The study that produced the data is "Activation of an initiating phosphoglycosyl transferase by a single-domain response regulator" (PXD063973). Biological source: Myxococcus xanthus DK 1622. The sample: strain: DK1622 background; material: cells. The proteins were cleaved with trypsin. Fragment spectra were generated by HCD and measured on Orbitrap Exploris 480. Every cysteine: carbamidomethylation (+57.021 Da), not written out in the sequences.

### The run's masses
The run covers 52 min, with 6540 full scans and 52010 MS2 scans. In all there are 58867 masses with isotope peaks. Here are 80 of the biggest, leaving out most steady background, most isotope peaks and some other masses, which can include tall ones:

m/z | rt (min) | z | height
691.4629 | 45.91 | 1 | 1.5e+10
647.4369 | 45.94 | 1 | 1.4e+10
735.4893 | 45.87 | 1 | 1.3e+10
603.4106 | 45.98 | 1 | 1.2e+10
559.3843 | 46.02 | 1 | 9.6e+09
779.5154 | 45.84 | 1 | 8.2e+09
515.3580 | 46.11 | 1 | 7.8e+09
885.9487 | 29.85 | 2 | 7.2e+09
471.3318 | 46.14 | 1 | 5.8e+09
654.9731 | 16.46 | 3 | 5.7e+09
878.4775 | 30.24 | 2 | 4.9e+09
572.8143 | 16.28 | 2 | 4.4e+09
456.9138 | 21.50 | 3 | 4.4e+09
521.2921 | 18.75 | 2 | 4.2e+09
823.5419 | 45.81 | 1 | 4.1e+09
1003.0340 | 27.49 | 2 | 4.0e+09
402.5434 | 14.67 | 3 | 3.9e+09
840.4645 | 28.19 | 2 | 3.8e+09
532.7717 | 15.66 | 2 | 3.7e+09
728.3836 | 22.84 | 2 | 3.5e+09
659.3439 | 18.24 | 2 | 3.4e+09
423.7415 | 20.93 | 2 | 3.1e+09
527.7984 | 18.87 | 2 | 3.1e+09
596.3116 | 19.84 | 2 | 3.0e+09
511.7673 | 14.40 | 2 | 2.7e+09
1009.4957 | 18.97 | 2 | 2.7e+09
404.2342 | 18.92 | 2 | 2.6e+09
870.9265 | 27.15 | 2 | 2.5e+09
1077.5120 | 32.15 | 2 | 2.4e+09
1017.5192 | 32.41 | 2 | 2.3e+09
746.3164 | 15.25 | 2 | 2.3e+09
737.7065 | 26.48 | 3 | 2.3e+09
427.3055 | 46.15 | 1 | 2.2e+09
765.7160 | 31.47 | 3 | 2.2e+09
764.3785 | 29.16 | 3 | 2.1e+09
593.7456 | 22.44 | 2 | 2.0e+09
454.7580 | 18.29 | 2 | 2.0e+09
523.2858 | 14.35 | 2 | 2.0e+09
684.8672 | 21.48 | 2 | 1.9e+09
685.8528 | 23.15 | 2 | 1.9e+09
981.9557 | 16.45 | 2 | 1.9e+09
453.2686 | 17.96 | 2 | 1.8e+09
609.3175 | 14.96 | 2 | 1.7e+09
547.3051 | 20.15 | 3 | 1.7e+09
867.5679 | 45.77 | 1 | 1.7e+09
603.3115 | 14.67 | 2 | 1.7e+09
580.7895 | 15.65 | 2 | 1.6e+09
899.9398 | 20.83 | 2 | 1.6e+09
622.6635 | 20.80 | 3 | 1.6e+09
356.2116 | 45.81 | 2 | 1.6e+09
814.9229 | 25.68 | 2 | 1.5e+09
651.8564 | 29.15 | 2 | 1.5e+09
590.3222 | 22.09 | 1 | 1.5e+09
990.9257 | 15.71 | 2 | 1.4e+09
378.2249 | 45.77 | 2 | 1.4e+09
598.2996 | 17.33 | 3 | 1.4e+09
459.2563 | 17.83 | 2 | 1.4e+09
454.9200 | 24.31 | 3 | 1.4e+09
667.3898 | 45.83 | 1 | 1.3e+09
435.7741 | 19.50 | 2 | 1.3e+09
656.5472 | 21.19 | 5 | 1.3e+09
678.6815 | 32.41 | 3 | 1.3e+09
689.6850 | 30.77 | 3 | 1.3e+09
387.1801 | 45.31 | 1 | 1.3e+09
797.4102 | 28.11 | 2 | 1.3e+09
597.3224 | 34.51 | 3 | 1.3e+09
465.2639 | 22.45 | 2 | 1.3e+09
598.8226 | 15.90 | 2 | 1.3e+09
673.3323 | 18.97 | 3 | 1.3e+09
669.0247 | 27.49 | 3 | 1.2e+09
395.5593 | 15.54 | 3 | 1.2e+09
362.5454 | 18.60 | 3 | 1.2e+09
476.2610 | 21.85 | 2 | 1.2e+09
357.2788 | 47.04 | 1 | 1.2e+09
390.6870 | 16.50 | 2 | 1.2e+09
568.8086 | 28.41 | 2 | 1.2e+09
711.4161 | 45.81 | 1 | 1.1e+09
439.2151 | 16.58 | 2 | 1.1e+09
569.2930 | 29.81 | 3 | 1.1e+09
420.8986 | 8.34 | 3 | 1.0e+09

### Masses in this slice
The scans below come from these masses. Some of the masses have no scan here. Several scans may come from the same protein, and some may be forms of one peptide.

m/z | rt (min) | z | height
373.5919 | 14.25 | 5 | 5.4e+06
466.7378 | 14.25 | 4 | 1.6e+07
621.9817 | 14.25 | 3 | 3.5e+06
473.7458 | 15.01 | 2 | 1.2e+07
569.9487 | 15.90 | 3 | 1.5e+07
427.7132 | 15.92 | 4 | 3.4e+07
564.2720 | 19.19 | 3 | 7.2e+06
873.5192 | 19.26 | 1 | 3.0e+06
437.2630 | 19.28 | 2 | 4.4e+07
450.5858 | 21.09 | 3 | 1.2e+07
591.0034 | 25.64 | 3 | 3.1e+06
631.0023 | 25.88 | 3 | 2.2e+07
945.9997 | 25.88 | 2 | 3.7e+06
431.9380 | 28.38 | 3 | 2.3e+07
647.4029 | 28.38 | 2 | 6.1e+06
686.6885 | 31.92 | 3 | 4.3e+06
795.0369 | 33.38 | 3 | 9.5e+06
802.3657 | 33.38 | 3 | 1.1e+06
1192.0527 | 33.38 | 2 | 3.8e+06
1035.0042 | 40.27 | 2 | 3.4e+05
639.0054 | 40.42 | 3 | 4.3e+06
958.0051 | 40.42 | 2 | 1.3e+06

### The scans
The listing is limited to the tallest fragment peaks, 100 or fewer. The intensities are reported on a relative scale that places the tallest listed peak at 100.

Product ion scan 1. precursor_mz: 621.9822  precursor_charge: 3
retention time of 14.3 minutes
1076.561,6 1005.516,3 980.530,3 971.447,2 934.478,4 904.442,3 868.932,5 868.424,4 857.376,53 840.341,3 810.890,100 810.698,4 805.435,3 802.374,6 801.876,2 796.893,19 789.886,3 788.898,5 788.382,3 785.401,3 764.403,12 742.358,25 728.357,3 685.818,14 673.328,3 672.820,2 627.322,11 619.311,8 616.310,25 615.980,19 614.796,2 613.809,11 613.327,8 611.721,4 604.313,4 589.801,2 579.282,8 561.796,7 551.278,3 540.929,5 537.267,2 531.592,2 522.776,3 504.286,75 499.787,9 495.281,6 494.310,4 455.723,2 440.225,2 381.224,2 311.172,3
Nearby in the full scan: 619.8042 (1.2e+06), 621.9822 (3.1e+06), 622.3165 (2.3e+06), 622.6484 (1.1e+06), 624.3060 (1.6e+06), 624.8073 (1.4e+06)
Peak annotations:
- 381.224: y3+
- 494.310: y4+
- 504.286: y8++
- 561.796: y9++
- 619.311: y10++
- 627.322: b5+
- 742.358: b6+
- 857.376: b7+
- 685.818: b11++
- 810.890: b13++
- 495.281: y8-H2O++
- 840.341: b7-NH3+
- 801.876: b13-H2O++
- 802.374: b13-NH3++
- 615.980: prec-H2O+++
- 616.310: prec-NH3+++
Match: RQQVDDDLRDEIHPK - 90%
Source protein: ATP-dependent protease ATPase subunit HslU (hslU, Q1D801)

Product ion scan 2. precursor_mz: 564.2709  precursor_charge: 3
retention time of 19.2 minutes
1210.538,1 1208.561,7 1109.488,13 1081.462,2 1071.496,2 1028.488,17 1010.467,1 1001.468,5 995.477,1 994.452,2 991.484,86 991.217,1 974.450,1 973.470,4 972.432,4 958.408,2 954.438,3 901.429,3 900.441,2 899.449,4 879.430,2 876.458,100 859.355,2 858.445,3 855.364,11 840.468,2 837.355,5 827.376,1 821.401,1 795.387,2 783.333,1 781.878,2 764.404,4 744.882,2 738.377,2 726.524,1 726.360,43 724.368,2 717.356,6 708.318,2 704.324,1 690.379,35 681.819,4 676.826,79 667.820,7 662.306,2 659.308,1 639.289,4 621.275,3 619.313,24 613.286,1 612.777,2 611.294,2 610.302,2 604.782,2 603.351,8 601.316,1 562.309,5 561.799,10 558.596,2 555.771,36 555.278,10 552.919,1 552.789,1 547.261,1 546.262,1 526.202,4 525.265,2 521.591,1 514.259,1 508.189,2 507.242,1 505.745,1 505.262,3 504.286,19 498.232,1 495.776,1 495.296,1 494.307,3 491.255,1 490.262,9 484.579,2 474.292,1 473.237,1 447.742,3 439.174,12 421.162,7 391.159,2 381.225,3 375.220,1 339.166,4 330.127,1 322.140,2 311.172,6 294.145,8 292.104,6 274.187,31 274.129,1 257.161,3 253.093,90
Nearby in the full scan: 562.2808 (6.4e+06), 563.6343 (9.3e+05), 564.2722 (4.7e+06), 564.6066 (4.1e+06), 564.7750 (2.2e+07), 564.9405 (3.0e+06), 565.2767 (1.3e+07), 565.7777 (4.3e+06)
Compared with scan 1, the neutral mass is about 173.13 Da lighter. Shared peaks include scan 1's y3+, y4+, y8++, y9++ and y10++.
Peak annotations:
- 381.225: y3+
- 494.307: y4+
- 738.377: y6+
- 447.742: y7++
- 504.286: y8++
- 561.799: y9++
- 619.313: y10++
- 676.826: y11++
- 726.360: y12++
- 484.579: y12+++
- 339.166: b3+
- 495.776: y8-NH3++
- 552.789: y9-H2O++
- 610.302: y10-H2O++
- 667.820: y11-H2O++
- 717.356: y12-H2O++
- 781.878: y13-NH3++
- 322.140: b3-NH3+
- 311.172: a3+
- 558.596: prec-NH3+++
- 330.127: VDD internal
- 514.259: LRDE internal
Match: [Gln->pyro-Glu]-QQVDDDLRDEIHPK - 99%
Source protein: ATP-dependent protease ATPase subunit HslU (hslU, Q1D801)
Likely interfering peptide: HDWSLSEVR, charge 2, m/z 564.77; its peaks: b2+ 253.093, y2+ 274.187, b3+ 439.174, y4+ 490.262, b4+ 526.202, b5+ 639.289, y6+ 690.379, b7+ 855.364, y7+ 876.458, y8+ 991.484

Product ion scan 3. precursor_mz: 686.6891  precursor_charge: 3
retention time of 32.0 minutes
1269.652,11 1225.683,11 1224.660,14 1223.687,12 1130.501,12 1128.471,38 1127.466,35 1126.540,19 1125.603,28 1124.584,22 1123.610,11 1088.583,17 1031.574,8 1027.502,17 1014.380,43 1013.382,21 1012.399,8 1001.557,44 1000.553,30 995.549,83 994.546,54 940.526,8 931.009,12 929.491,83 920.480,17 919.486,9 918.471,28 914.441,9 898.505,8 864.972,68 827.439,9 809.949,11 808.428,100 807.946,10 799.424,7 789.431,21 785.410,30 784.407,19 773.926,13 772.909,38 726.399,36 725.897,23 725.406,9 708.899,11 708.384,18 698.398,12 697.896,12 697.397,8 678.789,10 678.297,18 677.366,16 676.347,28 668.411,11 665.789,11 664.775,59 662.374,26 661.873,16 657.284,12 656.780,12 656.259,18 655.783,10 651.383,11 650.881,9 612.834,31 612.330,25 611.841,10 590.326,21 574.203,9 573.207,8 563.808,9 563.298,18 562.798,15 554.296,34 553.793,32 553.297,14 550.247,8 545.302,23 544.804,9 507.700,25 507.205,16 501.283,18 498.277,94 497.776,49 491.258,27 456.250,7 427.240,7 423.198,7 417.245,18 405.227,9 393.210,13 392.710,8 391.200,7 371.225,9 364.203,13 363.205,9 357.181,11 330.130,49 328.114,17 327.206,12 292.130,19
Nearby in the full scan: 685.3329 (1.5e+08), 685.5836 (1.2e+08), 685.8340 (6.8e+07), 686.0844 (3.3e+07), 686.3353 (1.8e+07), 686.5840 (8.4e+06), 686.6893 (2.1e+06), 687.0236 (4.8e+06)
Peak annotations:
- 417.245: y5+
- 545.302: y6+
- 676.347: y7+
- 789.431: y8+
- 918.471: y9+
- 650.881: y12++
- 708.384: y13++
- 772.909: y14++
- 808.428: y15++
- 864.972: y16++
- 929.491: y17++
- 330.130: b3+
- 1027.502: b9+
- 799.424: y15-H2O++
- 920.480: y17-H2O++
- 651.383: y12++ isotope
Match: AEELAEDRLIELMQGGGVK - 99%
Source protein: ATP-dependent protease ATPase subunit HslU (hslU, Q1D801)

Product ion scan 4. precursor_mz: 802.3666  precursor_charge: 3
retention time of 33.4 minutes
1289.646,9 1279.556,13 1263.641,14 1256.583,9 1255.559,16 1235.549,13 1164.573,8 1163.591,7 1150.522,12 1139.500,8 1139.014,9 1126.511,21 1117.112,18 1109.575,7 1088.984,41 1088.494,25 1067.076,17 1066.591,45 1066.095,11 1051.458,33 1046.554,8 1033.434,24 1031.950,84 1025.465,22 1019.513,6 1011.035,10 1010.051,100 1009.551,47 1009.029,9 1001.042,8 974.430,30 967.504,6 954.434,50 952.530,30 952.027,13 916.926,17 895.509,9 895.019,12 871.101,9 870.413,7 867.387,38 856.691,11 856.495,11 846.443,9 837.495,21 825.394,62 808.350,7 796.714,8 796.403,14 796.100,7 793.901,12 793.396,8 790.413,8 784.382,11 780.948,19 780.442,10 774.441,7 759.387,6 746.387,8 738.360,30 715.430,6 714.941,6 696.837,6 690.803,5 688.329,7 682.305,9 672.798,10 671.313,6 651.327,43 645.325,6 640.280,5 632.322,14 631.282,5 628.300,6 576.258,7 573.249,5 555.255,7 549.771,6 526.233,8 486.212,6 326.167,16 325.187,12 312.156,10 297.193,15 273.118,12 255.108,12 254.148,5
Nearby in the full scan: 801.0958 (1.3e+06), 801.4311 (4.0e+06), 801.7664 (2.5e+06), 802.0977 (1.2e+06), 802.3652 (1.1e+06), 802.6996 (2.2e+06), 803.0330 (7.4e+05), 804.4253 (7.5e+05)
Peak annotations:
- 651.327: y5+
- 326.167: y5++
- 738.360: y6+
- 825.394: y7+
- 954.434: y8+
- 1025.465: y9+
- 1126.511: y10+
- 1255.559: y11+
- 867.387: y15++
- 916.926: y16++
- 974.430: y17++
- 1031.950: y18++
- 1088.494: y19++
- 1139.014: y20++
- 573.249: b6+
- 1051.458: b10+
- 1150.522: b11+
- 1279.556: b12+
- 808.350: y7-NH3+
- 555.255: y10-NH3++
- 325.187: b4-H2O+
- 1033.434: b10-H2O+
Match: AGTLDDVEVEVETAESSPTFMR, carrying a sodium ion in place of a proton (+21.982 Da) at an undetermined site - 90%
Source protein: ATP-dependent protease ATPase subunit HslU (hslU, Q1D801)

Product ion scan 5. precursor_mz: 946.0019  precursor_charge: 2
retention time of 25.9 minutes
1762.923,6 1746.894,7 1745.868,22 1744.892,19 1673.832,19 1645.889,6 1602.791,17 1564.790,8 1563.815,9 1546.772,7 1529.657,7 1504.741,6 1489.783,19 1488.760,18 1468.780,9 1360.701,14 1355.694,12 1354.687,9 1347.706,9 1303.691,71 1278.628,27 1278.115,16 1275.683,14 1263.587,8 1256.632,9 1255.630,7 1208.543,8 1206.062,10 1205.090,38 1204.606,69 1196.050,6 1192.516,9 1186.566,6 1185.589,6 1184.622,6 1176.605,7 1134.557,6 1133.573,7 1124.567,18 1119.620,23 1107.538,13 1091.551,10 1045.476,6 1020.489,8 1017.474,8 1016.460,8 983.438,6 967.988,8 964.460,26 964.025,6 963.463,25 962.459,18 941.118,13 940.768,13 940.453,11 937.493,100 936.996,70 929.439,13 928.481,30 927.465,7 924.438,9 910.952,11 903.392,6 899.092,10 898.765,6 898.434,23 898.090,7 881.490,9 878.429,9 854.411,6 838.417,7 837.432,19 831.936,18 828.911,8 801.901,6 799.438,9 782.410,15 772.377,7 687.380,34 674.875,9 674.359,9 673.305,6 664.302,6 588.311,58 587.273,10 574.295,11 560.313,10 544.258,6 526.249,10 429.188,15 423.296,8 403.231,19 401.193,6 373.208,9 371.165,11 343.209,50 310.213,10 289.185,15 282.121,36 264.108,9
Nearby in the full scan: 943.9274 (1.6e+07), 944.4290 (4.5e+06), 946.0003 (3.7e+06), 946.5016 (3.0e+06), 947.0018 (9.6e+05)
Peak annotations:
- 289.185: y3+
- 403.231: y4+
- 588.311: y6+
- 687.380: y7+
- 1119.620: y10+
- 560.313: y10++
- 674.359: y12++
- 1563.815: y14+
- 782.410: y14++
- 831.936: y15++
- 881.490: y16++
- 544.258: b5+
- 772.377: b7+
- 928.481: b8+
- 1091.551: b9+
- 1204.606: b10+
- 1303.691: b11+
- 1360.701: b12+
- 1488.760: b13+
- 1602.791: b14+
- 801.901: b14++
- 1673.832: b15+
- 837.432: b15++
- 1744.892: b16+
- 1546.772: y14-NH3+
- 526.249: b5-H2O+
- 828.911: b15-NH3++
- 1275.683: a11+
- 936.996: prec-H2O++
- 937.493: prec-NH3++
- 371.165: GQNA internal
Match: EVVSELDRYIVGQNAAK - 99%
Source protein: ATP-dependent protease ATPase subunit HslU (hslU, Q1D801)

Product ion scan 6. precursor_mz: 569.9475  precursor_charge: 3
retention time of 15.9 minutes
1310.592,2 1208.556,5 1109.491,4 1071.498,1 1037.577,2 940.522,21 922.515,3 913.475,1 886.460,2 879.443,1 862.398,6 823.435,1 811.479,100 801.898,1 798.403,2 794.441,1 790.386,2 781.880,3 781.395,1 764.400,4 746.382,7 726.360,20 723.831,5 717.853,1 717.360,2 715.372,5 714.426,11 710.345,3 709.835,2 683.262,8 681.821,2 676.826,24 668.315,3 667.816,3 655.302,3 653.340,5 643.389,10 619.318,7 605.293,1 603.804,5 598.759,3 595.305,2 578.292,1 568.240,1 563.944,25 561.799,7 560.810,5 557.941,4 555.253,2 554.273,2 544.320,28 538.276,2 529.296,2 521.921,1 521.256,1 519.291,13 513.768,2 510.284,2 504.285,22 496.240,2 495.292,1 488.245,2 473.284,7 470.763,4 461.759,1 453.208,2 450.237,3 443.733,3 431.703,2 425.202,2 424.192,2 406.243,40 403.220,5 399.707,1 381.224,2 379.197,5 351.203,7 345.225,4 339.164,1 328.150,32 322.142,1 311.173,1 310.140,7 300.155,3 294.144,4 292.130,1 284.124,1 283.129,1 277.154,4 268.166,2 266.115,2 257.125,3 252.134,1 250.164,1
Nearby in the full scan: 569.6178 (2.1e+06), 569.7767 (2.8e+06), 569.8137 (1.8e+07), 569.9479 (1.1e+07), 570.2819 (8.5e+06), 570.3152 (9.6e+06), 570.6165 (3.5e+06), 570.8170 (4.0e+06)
Relative to scan 2, the neutral mass is about 17.03 Da heavier. Recurring here: that scan's y3+, y8++, y9++, y10++, y11++ and y12++.
Peak annotations:
- 381.224: y3+
- 504.285: y8++
- 561.799: y9++
- 619.318: y10++
- 676.826: y11++
- 726.360: y12++
- 790.386: y13++
- 257.125: b2+
- 667.816: y11-H2O++
- 668.315: y11-NH3++
- 717.360: y12-H2O++
- 717.853: y12-NH3++
- 781.880: y13-NH3++
- 339.164: b3-NH3+
- 453.208: b4-H2O+
- 568.240: b5-H2O+
- 683.262: b6-H2O+
- 598.759: b10-H2O++
- 1310.592: b11-NH3+
- 655.302: b11-H2O++
- 723.831: b12-H2O++
- 563.944: prec-H2O+++
Match: QQVDDDLRDEIHPK - 99%
Source protein: ATP-dependent protease ATPase subunit HslU (hslU, Q1D801)
Likely interfering peptide: TPEPAVAQVAR, charge 2, m/z 569.81; its peaks: b3+ 328.150, y3+ 345.225, b4+ 425.202, y4+ 473.284, b5+ 496.240, y5+ 544.320, b6+ 595.305, y6+ 643.389, y7+ 714.426, y8+ 811.479, y9+ 940.522, y10+ 1037.577

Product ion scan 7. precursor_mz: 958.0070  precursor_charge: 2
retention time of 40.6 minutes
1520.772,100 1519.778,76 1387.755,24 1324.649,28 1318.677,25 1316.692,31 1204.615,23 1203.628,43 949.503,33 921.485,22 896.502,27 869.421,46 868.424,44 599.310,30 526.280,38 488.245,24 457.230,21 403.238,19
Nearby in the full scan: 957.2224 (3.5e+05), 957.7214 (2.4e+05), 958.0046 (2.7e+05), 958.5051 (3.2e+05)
Peak annotations:
- 1203.628: y10+
- 1316.692: y11+
- 1387.755: y12+
- 457.230: b4+
- 599.310: b6+
- 896.502: b9+
- 1520.772: b14-H2O+
- 949.503: prec-NH3++
Match: DLVEAAIALVREEETEK - 90%
Source protein: ATP-dependent protease ATPase subunit HslU (hslU, Q1D801)

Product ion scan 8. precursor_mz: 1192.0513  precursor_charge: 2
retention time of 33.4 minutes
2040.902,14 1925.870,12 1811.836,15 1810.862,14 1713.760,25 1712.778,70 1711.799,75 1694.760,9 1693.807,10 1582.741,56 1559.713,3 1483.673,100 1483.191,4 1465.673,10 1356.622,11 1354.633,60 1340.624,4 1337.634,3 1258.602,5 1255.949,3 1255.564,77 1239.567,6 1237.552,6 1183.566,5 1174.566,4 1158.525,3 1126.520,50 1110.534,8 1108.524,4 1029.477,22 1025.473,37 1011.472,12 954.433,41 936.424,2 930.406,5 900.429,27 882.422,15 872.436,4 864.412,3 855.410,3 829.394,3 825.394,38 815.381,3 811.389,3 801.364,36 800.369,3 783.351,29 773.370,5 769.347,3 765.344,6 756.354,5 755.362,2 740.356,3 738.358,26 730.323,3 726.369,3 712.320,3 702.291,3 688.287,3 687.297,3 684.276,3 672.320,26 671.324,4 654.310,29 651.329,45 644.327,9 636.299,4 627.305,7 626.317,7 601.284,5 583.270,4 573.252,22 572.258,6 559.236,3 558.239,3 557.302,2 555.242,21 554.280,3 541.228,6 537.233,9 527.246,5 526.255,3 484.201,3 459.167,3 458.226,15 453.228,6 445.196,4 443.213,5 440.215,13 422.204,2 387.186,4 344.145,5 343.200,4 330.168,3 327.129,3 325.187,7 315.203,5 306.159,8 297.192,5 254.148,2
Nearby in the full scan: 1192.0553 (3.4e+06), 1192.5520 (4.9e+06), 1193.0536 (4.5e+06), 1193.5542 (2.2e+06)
Compared with scan 4, this peptide measures about 21.99 Da lighter. Shared peaks include that scan's b6+, y5+, y6+, y7+, y8+, y9+, y10+ and y11+. Shifted by that mass: scan 4's b10+ to 1029.477.
Peak annotations:
- 306.159: y2+
- 453.228: y3+
- 554.280: y4+
- 651.329: y5+
- 738.358: y6+
- 825.394: y7+
- 954.433: y8+
- 1025.473: y9+
- 1126.520: y10+
- 1255.564: y11+
- 1354.633: y12+
- 1483.673: y13+
- 1582.741: y14+
- 1711.799: y15+
- 1810.862: y16+
- 1925.870: y17+
- 2040.902: y18+
- 343.200: b4+
- 458.226: b5+
- 573.252: b6+
- 672.320: b7+
- 801.364: b8+
- 900.429: b9+
- 1029.477: b10+
- 936.424: y8-H2O+
- 1108.524: y10-H2O+
- 1237.552: y11-H2O+
- 1465.673: y13-H2O+
- 1694.760: y15-NH3+
- 325.187: b4-H2O+
- 440.215: b5-H2O+
- 555.242: b6-H2O+
- 654.310: b7-H2O+
- 783.351: b8-H2O+
- 882.422: b9-H2O+
- 1011.472: b10-H2O+
- 1110.534: b11-H2O+
- 1239.567: b12-H2O+
- 1340.624: b13-H2O+
- 1811.836: b18-H2O+
- 315.203: a4+
- 644.327: a7+
- 773.370: a8+
- 872.436: a9+
- 330.168: TLD internal
- 344.145: LDD internal
- 387.186: GTLD internal
- 443.213: LDDV internal
- 445.196: TLDD internal
Match: AGTLDDVEVEVETAESSPTFMR - 99%
Source protein: ATP-dependent protease ATPase subunit HslU (hslU, Q1D801)

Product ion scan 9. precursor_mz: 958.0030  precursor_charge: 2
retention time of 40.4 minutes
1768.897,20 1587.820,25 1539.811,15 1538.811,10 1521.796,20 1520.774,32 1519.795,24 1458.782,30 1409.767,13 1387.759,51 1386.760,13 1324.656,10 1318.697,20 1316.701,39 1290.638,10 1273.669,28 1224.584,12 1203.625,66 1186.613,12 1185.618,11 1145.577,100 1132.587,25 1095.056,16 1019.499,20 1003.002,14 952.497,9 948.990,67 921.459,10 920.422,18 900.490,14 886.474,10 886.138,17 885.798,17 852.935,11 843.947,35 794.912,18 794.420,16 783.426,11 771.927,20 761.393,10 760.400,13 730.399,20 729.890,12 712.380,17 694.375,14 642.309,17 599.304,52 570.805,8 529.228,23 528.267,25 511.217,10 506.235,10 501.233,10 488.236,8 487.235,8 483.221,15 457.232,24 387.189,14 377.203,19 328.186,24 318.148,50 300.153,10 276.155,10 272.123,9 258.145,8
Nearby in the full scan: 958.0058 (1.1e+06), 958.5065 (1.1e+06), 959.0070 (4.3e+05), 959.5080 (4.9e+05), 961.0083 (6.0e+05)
The same precursor as scan 7 and at about the same time. Shared peaks include that scan's b4+, b6+, y10+, y11+ and y12+.
Peak annotations:
- 276.155: y2+
- 377.203: y3+
- 920.422: y7+
- 1019.499: y8+
- 1132.587: y9+
- 1203.625: y10+
- 1316.701: y11+
- 1387.759: y12+
- 694.375: y12++
- 1458.782: y13+
- 729.890: y13++
- 1587.820: y14+
- 794.420: y14++
- 843.947: y15++
- 900.490: y16++
- 328.186: b3+
- 457.232: b4+
- 528.267: b5+
- 599.304: b6+
- 712.380: b7+
- 783.426: b8+
- 1409.767: b13+
- 1538.811: b14+
- 1768.897: b16+
- 258.145: y2-H2O+
- 488.236: y4-H2O+
- 1185.618: y10-H2O+
- 1521.796: b14-NH3+
- 761.393: b14-NH3++
- 948.990: prec-H2O++
- 272.123: EAA internal
- 300.153: VEA internal
- 1186.613: y10-H2O+ isotope
- 1539.811: b14+ isotope
Match: DLVEAAIALVREEETEK - 99%
Source protein: ATP-dependent protease ATPase subunit HslU (hslU, Q1D801)

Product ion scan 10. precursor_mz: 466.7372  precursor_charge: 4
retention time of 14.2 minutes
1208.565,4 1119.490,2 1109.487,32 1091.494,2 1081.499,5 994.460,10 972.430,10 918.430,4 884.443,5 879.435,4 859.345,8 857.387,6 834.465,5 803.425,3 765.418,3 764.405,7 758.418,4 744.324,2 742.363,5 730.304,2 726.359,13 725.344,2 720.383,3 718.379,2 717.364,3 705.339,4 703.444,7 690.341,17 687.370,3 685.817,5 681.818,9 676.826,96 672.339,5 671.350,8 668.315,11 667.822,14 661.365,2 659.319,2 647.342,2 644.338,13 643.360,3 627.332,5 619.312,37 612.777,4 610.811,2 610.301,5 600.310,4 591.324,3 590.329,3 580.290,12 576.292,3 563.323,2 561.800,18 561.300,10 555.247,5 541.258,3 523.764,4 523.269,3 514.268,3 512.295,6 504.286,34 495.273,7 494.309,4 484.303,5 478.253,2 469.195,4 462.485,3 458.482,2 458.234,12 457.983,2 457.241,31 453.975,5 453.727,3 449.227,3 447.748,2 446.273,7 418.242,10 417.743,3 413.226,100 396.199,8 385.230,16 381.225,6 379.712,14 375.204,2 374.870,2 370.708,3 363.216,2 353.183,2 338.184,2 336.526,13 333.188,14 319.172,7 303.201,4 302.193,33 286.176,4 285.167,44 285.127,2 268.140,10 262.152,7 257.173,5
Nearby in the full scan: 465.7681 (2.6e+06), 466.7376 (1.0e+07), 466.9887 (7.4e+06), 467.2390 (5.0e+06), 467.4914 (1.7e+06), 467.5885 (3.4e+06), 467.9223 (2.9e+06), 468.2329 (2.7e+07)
Same neutral mass as scan 1, in a different charge state and at about the same time. The peaks in common include scan 1's b11++, y3+, y4+, y8++, y9++ and y10++.
Peak annotations:
- 381.225: y3+
- 494.309: y4+
- 447.748: y7++
- 504.286: y8++
- 336.526: y8+++
- 561.800: y9++
- 374.870: y9+++
- 619.312: y10++
- 676.826: y11++
- 726.359: y12++
- 285.167: b2+
- 413.226: b3+
- 512.295: b4+
- 685.817: b11++
- 742.363: b12++
- 363.216: y3-H2O+
- 667.822: y11-H2O++
- 668.315: y11-NH3++
- 268.140: b2-NH3+
- 396.199: b3-NH3+
- 495.273: b4-NH3+
- 610.301: b5-NH3+
- 257.173: a2+
- 385.230: a3+
- 484.303: a4+
- 462.485: prec-NH3++++
- 375.204: y9+++ isotope
Match: RQQVDDDLRDEIHPK - 99%
Source protein: ATP-dependent protease ATPase subunit HslU (hslU, Q1D801)

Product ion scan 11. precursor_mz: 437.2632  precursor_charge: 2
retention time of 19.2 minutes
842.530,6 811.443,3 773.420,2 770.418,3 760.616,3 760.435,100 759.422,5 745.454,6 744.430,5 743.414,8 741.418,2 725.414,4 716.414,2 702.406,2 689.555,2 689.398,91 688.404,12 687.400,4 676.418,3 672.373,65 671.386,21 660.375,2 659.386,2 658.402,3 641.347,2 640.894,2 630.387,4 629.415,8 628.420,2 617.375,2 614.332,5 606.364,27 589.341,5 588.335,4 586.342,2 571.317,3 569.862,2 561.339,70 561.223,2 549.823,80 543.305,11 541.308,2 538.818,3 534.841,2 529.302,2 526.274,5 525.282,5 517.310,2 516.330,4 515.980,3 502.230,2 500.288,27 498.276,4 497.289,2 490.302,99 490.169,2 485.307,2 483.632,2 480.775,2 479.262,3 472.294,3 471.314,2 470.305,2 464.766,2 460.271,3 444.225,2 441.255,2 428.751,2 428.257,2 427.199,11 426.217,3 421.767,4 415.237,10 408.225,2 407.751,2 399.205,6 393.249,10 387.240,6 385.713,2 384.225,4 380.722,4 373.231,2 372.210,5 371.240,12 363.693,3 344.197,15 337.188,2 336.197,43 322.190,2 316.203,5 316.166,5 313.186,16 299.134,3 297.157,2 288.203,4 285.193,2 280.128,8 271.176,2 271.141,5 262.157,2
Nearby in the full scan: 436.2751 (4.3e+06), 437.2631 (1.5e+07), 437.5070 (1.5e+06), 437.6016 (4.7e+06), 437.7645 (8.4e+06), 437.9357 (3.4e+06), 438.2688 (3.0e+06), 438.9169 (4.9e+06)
Peak annotations:
- 393.249: y3+
- 490.302: y4+
- 561.339: y5+
- 689.398: y6+
- 760.435: y7+
- 380.722: y7++
- 313.186: b3+
- 384.225: b4+
- 472.294: y4-H2O+
- 672.373: y6-NH3+
- 743.414: y7-NH3+
- 372.210: y7-NH3++
- 285.193: a3+
- 428.257: prec-H2O++
- 428.751: prec-NH3++
- 271.141: AQA internal
- 297.157: QAP internal
- 316.166: APF internal
- 344.197: PFV internal
- 415.237: APFV internal
- 444.225: QAPF internal
Match: LAQAPFVK - 99%
Source protein: ATP-dependent protease ATPase subunit HslU (hslU, Q1D801)

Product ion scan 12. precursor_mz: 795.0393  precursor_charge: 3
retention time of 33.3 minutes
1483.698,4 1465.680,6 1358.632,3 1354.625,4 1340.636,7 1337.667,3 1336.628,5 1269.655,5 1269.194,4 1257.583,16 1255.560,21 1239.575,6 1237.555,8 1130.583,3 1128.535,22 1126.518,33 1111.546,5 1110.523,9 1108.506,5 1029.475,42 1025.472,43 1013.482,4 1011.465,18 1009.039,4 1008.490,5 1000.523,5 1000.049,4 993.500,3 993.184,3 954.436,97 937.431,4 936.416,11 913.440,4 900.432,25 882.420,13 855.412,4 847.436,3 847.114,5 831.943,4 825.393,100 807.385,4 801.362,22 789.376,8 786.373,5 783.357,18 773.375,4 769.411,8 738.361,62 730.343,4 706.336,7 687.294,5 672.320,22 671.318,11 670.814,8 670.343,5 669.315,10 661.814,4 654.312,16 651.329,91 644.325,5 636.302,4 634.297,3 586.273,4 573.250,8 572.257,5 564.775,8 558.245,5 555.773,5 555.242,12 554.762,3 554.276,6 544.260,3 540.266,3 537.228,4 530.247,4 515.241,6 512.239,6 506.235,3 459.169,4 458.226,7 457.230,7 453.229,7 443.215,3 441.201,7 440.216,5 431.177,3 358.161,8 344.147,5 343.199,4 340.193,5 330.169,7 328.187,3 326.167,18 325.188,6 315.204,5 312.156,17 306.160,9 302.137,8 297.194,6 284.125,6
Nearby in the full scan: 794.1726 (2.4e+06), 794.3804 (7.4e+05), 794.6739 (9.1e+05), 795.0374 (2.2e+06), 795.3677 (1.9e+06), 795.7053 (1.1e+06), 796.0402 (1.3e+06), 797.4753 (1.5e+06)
Same neutral mass as scan 8, at another charge and at about the same time. Shared peaks include that scan's y5+, y6+, y7+, y8+, y9+, y10+, y11+ and y12+.
Peak annotations:
- 306.160: y2+
- 453.229: y3+
- 554.276: y4+
- 651.329: y5+
- 326.167: y5++
- 738.361: y6+
- 825.393: y7+
- 954.436: y8+
- 1025.472: y9+
- 1126.518: y10+
- 1255.560: y11+
- 1354.625: y12+
- 343.199: b4+
- 458.226: b5+
- 573.250: b6+
- 672.320: b7+
- 801.362: b8+
- 900.432: b9+
- 1029.475: b10+
- 1128.535: b11+
- 1257.583: b12+
- 1358.632: b13+
- 634.297: y5-NH3+
- 807.385: y7-H2O+
- 936.416: y8-H2O+
- 1108.506: y10-H2O+
- 554.762: y10-H2O++
- 1237.555: y11-H2O+
- 1336.628: y12-H2O+
- 325.188: b4-H2O+
- 440.216: b5-H2O+
- 555.242: b6-H2O+
- 654.312: b7-H2O+
- 783.357: b8-H2O+
- 882.420: b9-H2O+
- 1011.465: b10-H2O+
- 1110.523: b11-H2O+
- 1239.575: b12-H2O+
- 315.204: a4+
- 644.325: a7+
- 284.125: ETA-H2O internal
- 302.137: ETA internal
- 312.156: TLD-H2O internal
- 328.187: VEV internal
- 330.169: TLD internal
- 344.147: LDD internal
- 358.161: EVE internal
- 431.177: ETAE internal
- 443.215: LDDV internal
- 457.230: VEVE internal
- 459.169: DDVE internal
Match: AGTLDDVEVEVETAESSPTFMR - 99%
Source protein: ATP-dependent protease ATPase subunit HslU (hslU, Q1D801)

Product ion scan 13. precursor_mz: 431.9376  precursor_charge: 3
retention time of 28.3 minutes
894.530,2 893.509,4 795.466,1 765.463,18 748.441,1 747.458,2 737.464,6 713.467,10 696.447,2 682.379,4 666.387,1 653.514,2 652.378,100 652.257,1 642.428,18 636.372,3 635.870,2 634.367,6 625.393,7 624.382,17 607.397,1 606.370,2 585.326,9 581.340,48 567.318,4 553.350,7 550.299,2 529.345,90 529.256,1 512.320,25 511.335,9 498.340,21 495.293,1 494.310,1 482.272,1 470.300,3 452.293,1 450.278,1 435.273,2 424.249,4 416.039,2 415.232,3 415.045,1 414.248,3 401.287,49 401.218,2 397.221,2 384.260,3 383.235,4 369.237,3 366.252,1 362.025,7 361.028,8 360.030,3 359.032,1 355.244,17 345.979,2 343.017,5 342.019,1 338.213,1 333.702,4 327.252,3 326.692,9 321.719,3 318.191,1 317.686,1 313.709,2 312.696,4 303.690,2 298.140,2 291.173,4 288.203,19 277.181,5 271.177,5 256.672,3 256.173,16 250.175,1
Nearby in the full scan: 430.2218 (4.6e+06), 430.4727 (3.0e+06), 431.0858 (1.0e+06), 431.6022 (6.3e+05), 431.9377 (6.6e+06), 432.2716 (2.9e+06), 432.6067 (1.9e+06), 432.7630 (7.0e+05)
Peak annotations:
- 288.203: y2+
- 401.287: y3+
- 529.345: y4+
- 642.428: y5+
- 321.719: y5++
- 713.467: y6+
- 256.173: b2+
- 355.244: b3+
- 452.293: b4+
- 581.340: b5+
- 291.173: b5++
- 652.378: b6+
- 326.692: b6++
- 765.463: b7+
- 383.235: b7++
- 271.177: y2-NH3+
- 384.260: y3-NH3+
- 511.335: y4-H2O+
- 512.320: y4-NH3+
- 435.273: b4-NH3+
- 634.367: b6-H2O+
- 317.686: b6-H2O++
- 747.458: b7-H2O+
- 748.441: b7-NH3+
- 495.293: b9-NH3++
- 327.252: a3+
- 553.350: a5+
- 624.382: a6+
- 737.464: a7+
- 298.140: PEA internal
- 482.272: RVPE internal
Match: VRVPEALQLLR - 99%
Source protein: ATP-dependent protease ATPase subunit HslU (hslU, Q1D801)

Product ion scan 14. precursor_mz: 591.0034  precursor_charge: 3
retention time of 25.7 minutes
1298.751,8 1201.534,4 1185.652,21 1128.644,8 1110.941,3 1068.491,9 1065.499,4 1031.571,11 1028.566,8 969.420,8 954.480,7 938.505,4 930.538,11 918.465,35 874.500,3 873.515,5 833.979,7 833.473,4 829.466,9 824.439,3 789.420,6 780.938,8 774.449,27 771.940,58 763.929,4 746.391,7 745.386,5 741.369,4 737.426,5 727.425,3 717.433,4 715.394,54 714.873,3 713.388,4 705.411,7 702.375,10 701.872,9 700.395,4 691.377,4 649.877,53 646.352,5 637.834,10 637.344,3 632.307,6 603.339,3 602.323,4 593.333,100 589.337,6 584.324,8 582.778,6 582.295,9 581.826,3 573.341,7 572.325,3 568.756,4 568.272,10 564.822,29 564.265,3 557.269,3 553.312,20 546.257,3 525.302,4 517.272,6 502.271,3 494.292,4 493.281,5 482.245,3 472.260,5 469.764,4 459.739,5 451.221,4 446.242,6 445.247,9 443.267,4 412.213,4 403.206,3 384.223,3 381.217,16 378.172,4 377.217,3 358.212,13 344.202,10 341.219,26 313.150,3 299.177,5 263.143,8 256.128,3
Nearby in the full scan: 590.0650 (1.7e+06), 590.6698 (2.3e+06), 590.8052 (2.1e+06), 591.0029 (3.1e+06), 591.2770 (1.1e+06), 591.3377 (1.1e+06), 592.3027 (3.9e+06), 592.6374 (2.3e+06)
Peak annotations:
- 589.337: y5+
- 717.433: y6+
- 774.449: y7+
- 873.515: y8+
- 930.538: y9+
- 1031.571: y10+
- 1128.644: y11+
- 564.822: y11++
- 1185.652: y12+
- 593.333: y12++
- 1298.751: y13+
- 649.877: y13++
- 715.394: y14++
- 771.940: y15++
- 341.219: b3+
- 472.260: b4+
- 700.395: y6-NH3+
- 584.324: y12-H2O++
- 256.128: GPT internal
- 313.150: GPTG internal
Match: NIIMIGPTGVGKTEIAR with an M+1 precursor - 65%; alternatively NILMIGPTGVGKTEIAR with an M+1 precursor - 35%
Source protein: ATP-dependent protease ATPase subunit HslU (hslU, Q1D801)

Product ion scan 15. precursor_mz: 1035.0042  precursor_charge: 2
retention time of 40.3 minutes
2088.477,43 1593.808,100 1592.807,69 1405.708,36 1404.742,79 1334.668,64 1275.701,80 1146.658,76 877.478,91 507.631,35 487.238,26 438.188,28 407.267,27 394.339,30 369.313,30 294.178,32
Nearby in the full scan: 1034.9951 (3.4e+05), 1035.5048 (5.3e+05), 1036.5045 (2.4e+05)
Peak annotations:
- 294.178: y2+
- 407.267: y3+
- 877.478: y7+
- 1146.658: y10+
- 1275.701: y11+
- 1404.742: y12+
- 1592.807: y14+
- 1593.808: y14+ isotope
Match: GFSGQGMEEIGVNLQDLFK - 90%
Source protein: ATP-dependent protease ATPase subunit HslU (hslU, Q1D801)

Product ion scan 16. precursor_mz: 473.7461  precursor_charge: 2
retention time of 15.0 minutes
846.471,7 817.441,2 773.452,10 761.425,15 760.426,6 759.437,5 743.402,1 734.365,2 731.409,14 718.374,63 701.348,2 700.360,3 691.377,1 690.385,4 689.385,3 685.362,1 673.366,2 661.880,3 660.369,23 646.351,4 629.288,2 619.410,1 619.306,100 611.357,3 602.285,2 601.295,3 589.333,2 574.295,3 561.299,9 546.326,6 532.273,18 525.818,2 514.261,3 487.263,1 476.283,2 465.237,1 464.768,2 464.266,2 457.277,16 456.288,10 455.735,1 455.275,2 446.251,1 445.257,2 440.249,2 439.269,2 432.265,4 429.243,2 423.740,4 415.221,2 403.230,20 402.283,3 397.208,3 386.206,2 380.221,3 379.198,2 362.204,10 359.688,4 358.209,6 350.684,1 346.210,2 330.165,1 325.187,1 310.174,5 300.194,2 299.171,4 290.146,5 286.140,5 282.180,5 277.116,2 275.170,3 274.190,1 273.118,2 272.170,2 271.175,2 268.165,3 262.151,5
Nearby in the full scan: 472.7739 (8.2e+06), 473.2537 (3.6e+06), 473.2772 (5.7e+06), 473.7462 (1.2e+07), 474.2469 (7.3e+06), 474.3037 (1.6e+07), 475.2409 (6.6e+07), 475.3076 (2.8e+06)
Peak annotations:
- 290.146: y2+
- 403.230: y3+
- 532.273: y4+
- 619.306: y5+
- 718.374: y6+
- 359.688: y6++
- 817.441: y7+
- 415.221: b4+
- 273.118: y2-NH3+
- 386.206: y3-NH3+
- 514.261: y4-H2O+
- 601.295: y5-H2O+
- 700.360: y6-H2O+
- 701.348: y6-NH3+
- 350.684: y6-H2O++
- 310.174: b3-H2O+
- 397.208: b4-H2O+
- 300.194: a3+
- 465.237: prec-NH3++
- 330.165: SEL internal
Match: EVVSELDR - 99%
Source protein: ATP-dependent protease ATPase subunit HslU (hslU, Q1D801)

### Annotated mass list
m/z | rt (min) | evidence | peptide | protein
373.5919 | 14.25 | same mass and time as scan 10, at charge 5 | RQQVDDDLRDEIHPK | hslU
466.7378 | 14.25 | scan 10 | RQQVDDDLRDEIHPK | hslU
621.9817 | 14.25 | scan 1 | RQQVDDDLRDEIHPK | hslU
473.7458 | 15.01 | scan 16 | EVVSELDR | hslU
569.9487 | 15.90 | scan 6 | QQVDDDLRDEIHPK | hslU
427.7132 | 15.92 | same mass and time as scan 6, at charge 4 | QQVDDDLRDEIHPK | hslU
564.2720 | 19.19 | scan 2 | [Gln->pyro-Glu]-QQVDDDLRDEIHPK | hslU
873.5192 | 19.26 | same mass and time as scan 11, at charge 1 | LAQAPFVK | hslU
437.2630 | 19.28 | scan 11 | LAQAPFVK | hslU
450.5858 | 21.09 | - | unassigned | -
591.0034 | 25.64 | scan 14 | NIIMIGPTGVGKTEIAR with an M+1 precursor (I or L uncertain) | hslU
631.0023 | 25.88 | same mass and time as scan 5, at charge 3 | EVVSELDRYIVGQNAAK | hslU
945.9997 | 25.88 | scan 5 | EVVSELDRYIVGQNAAK | hslU
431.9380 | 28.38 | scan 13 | VRVPEALQLLR | hslU
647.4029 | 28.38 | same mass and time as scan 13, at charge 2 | VRVPEALQLLR | hslU
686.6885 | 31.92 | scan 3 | AEELAEDRLIELMQGGGVK | hslU
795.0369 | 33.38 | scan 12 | AGTLDDVEVEVETAESSPTFMR | hslU
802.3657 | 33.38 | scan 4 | AGTLDDVEVEVETAESSPTFMR with a sodium ion in place of a proton (+21.982 Da); the site is not settled | hslU
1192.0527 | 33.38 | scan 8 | AGTLDDVEVEVETAESSPTFMR | hslU
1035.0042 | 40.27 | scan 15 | GFSGQGMEEIGVNLQDLFK | hslU
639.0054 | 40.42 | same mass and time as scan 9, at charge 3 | DLVEAAIALVREEETEK | hslU
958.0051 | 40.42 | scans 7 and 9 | DLVEAAIALVREEETEK | hslU

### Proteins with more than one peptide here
- Scans 1, 2, 3, 4, 5, 6, 7, 8, 9, 10, 11, 12, 13, 14, 15 and 16: 11 peptides of ATP-dependent protease ATPase subunit HslU (hslU, Q1D801). These scans cover residues 8-24, 37-68, 73-80, 102-118, 123-141, 176-216 and 229-239 of its 459 residues.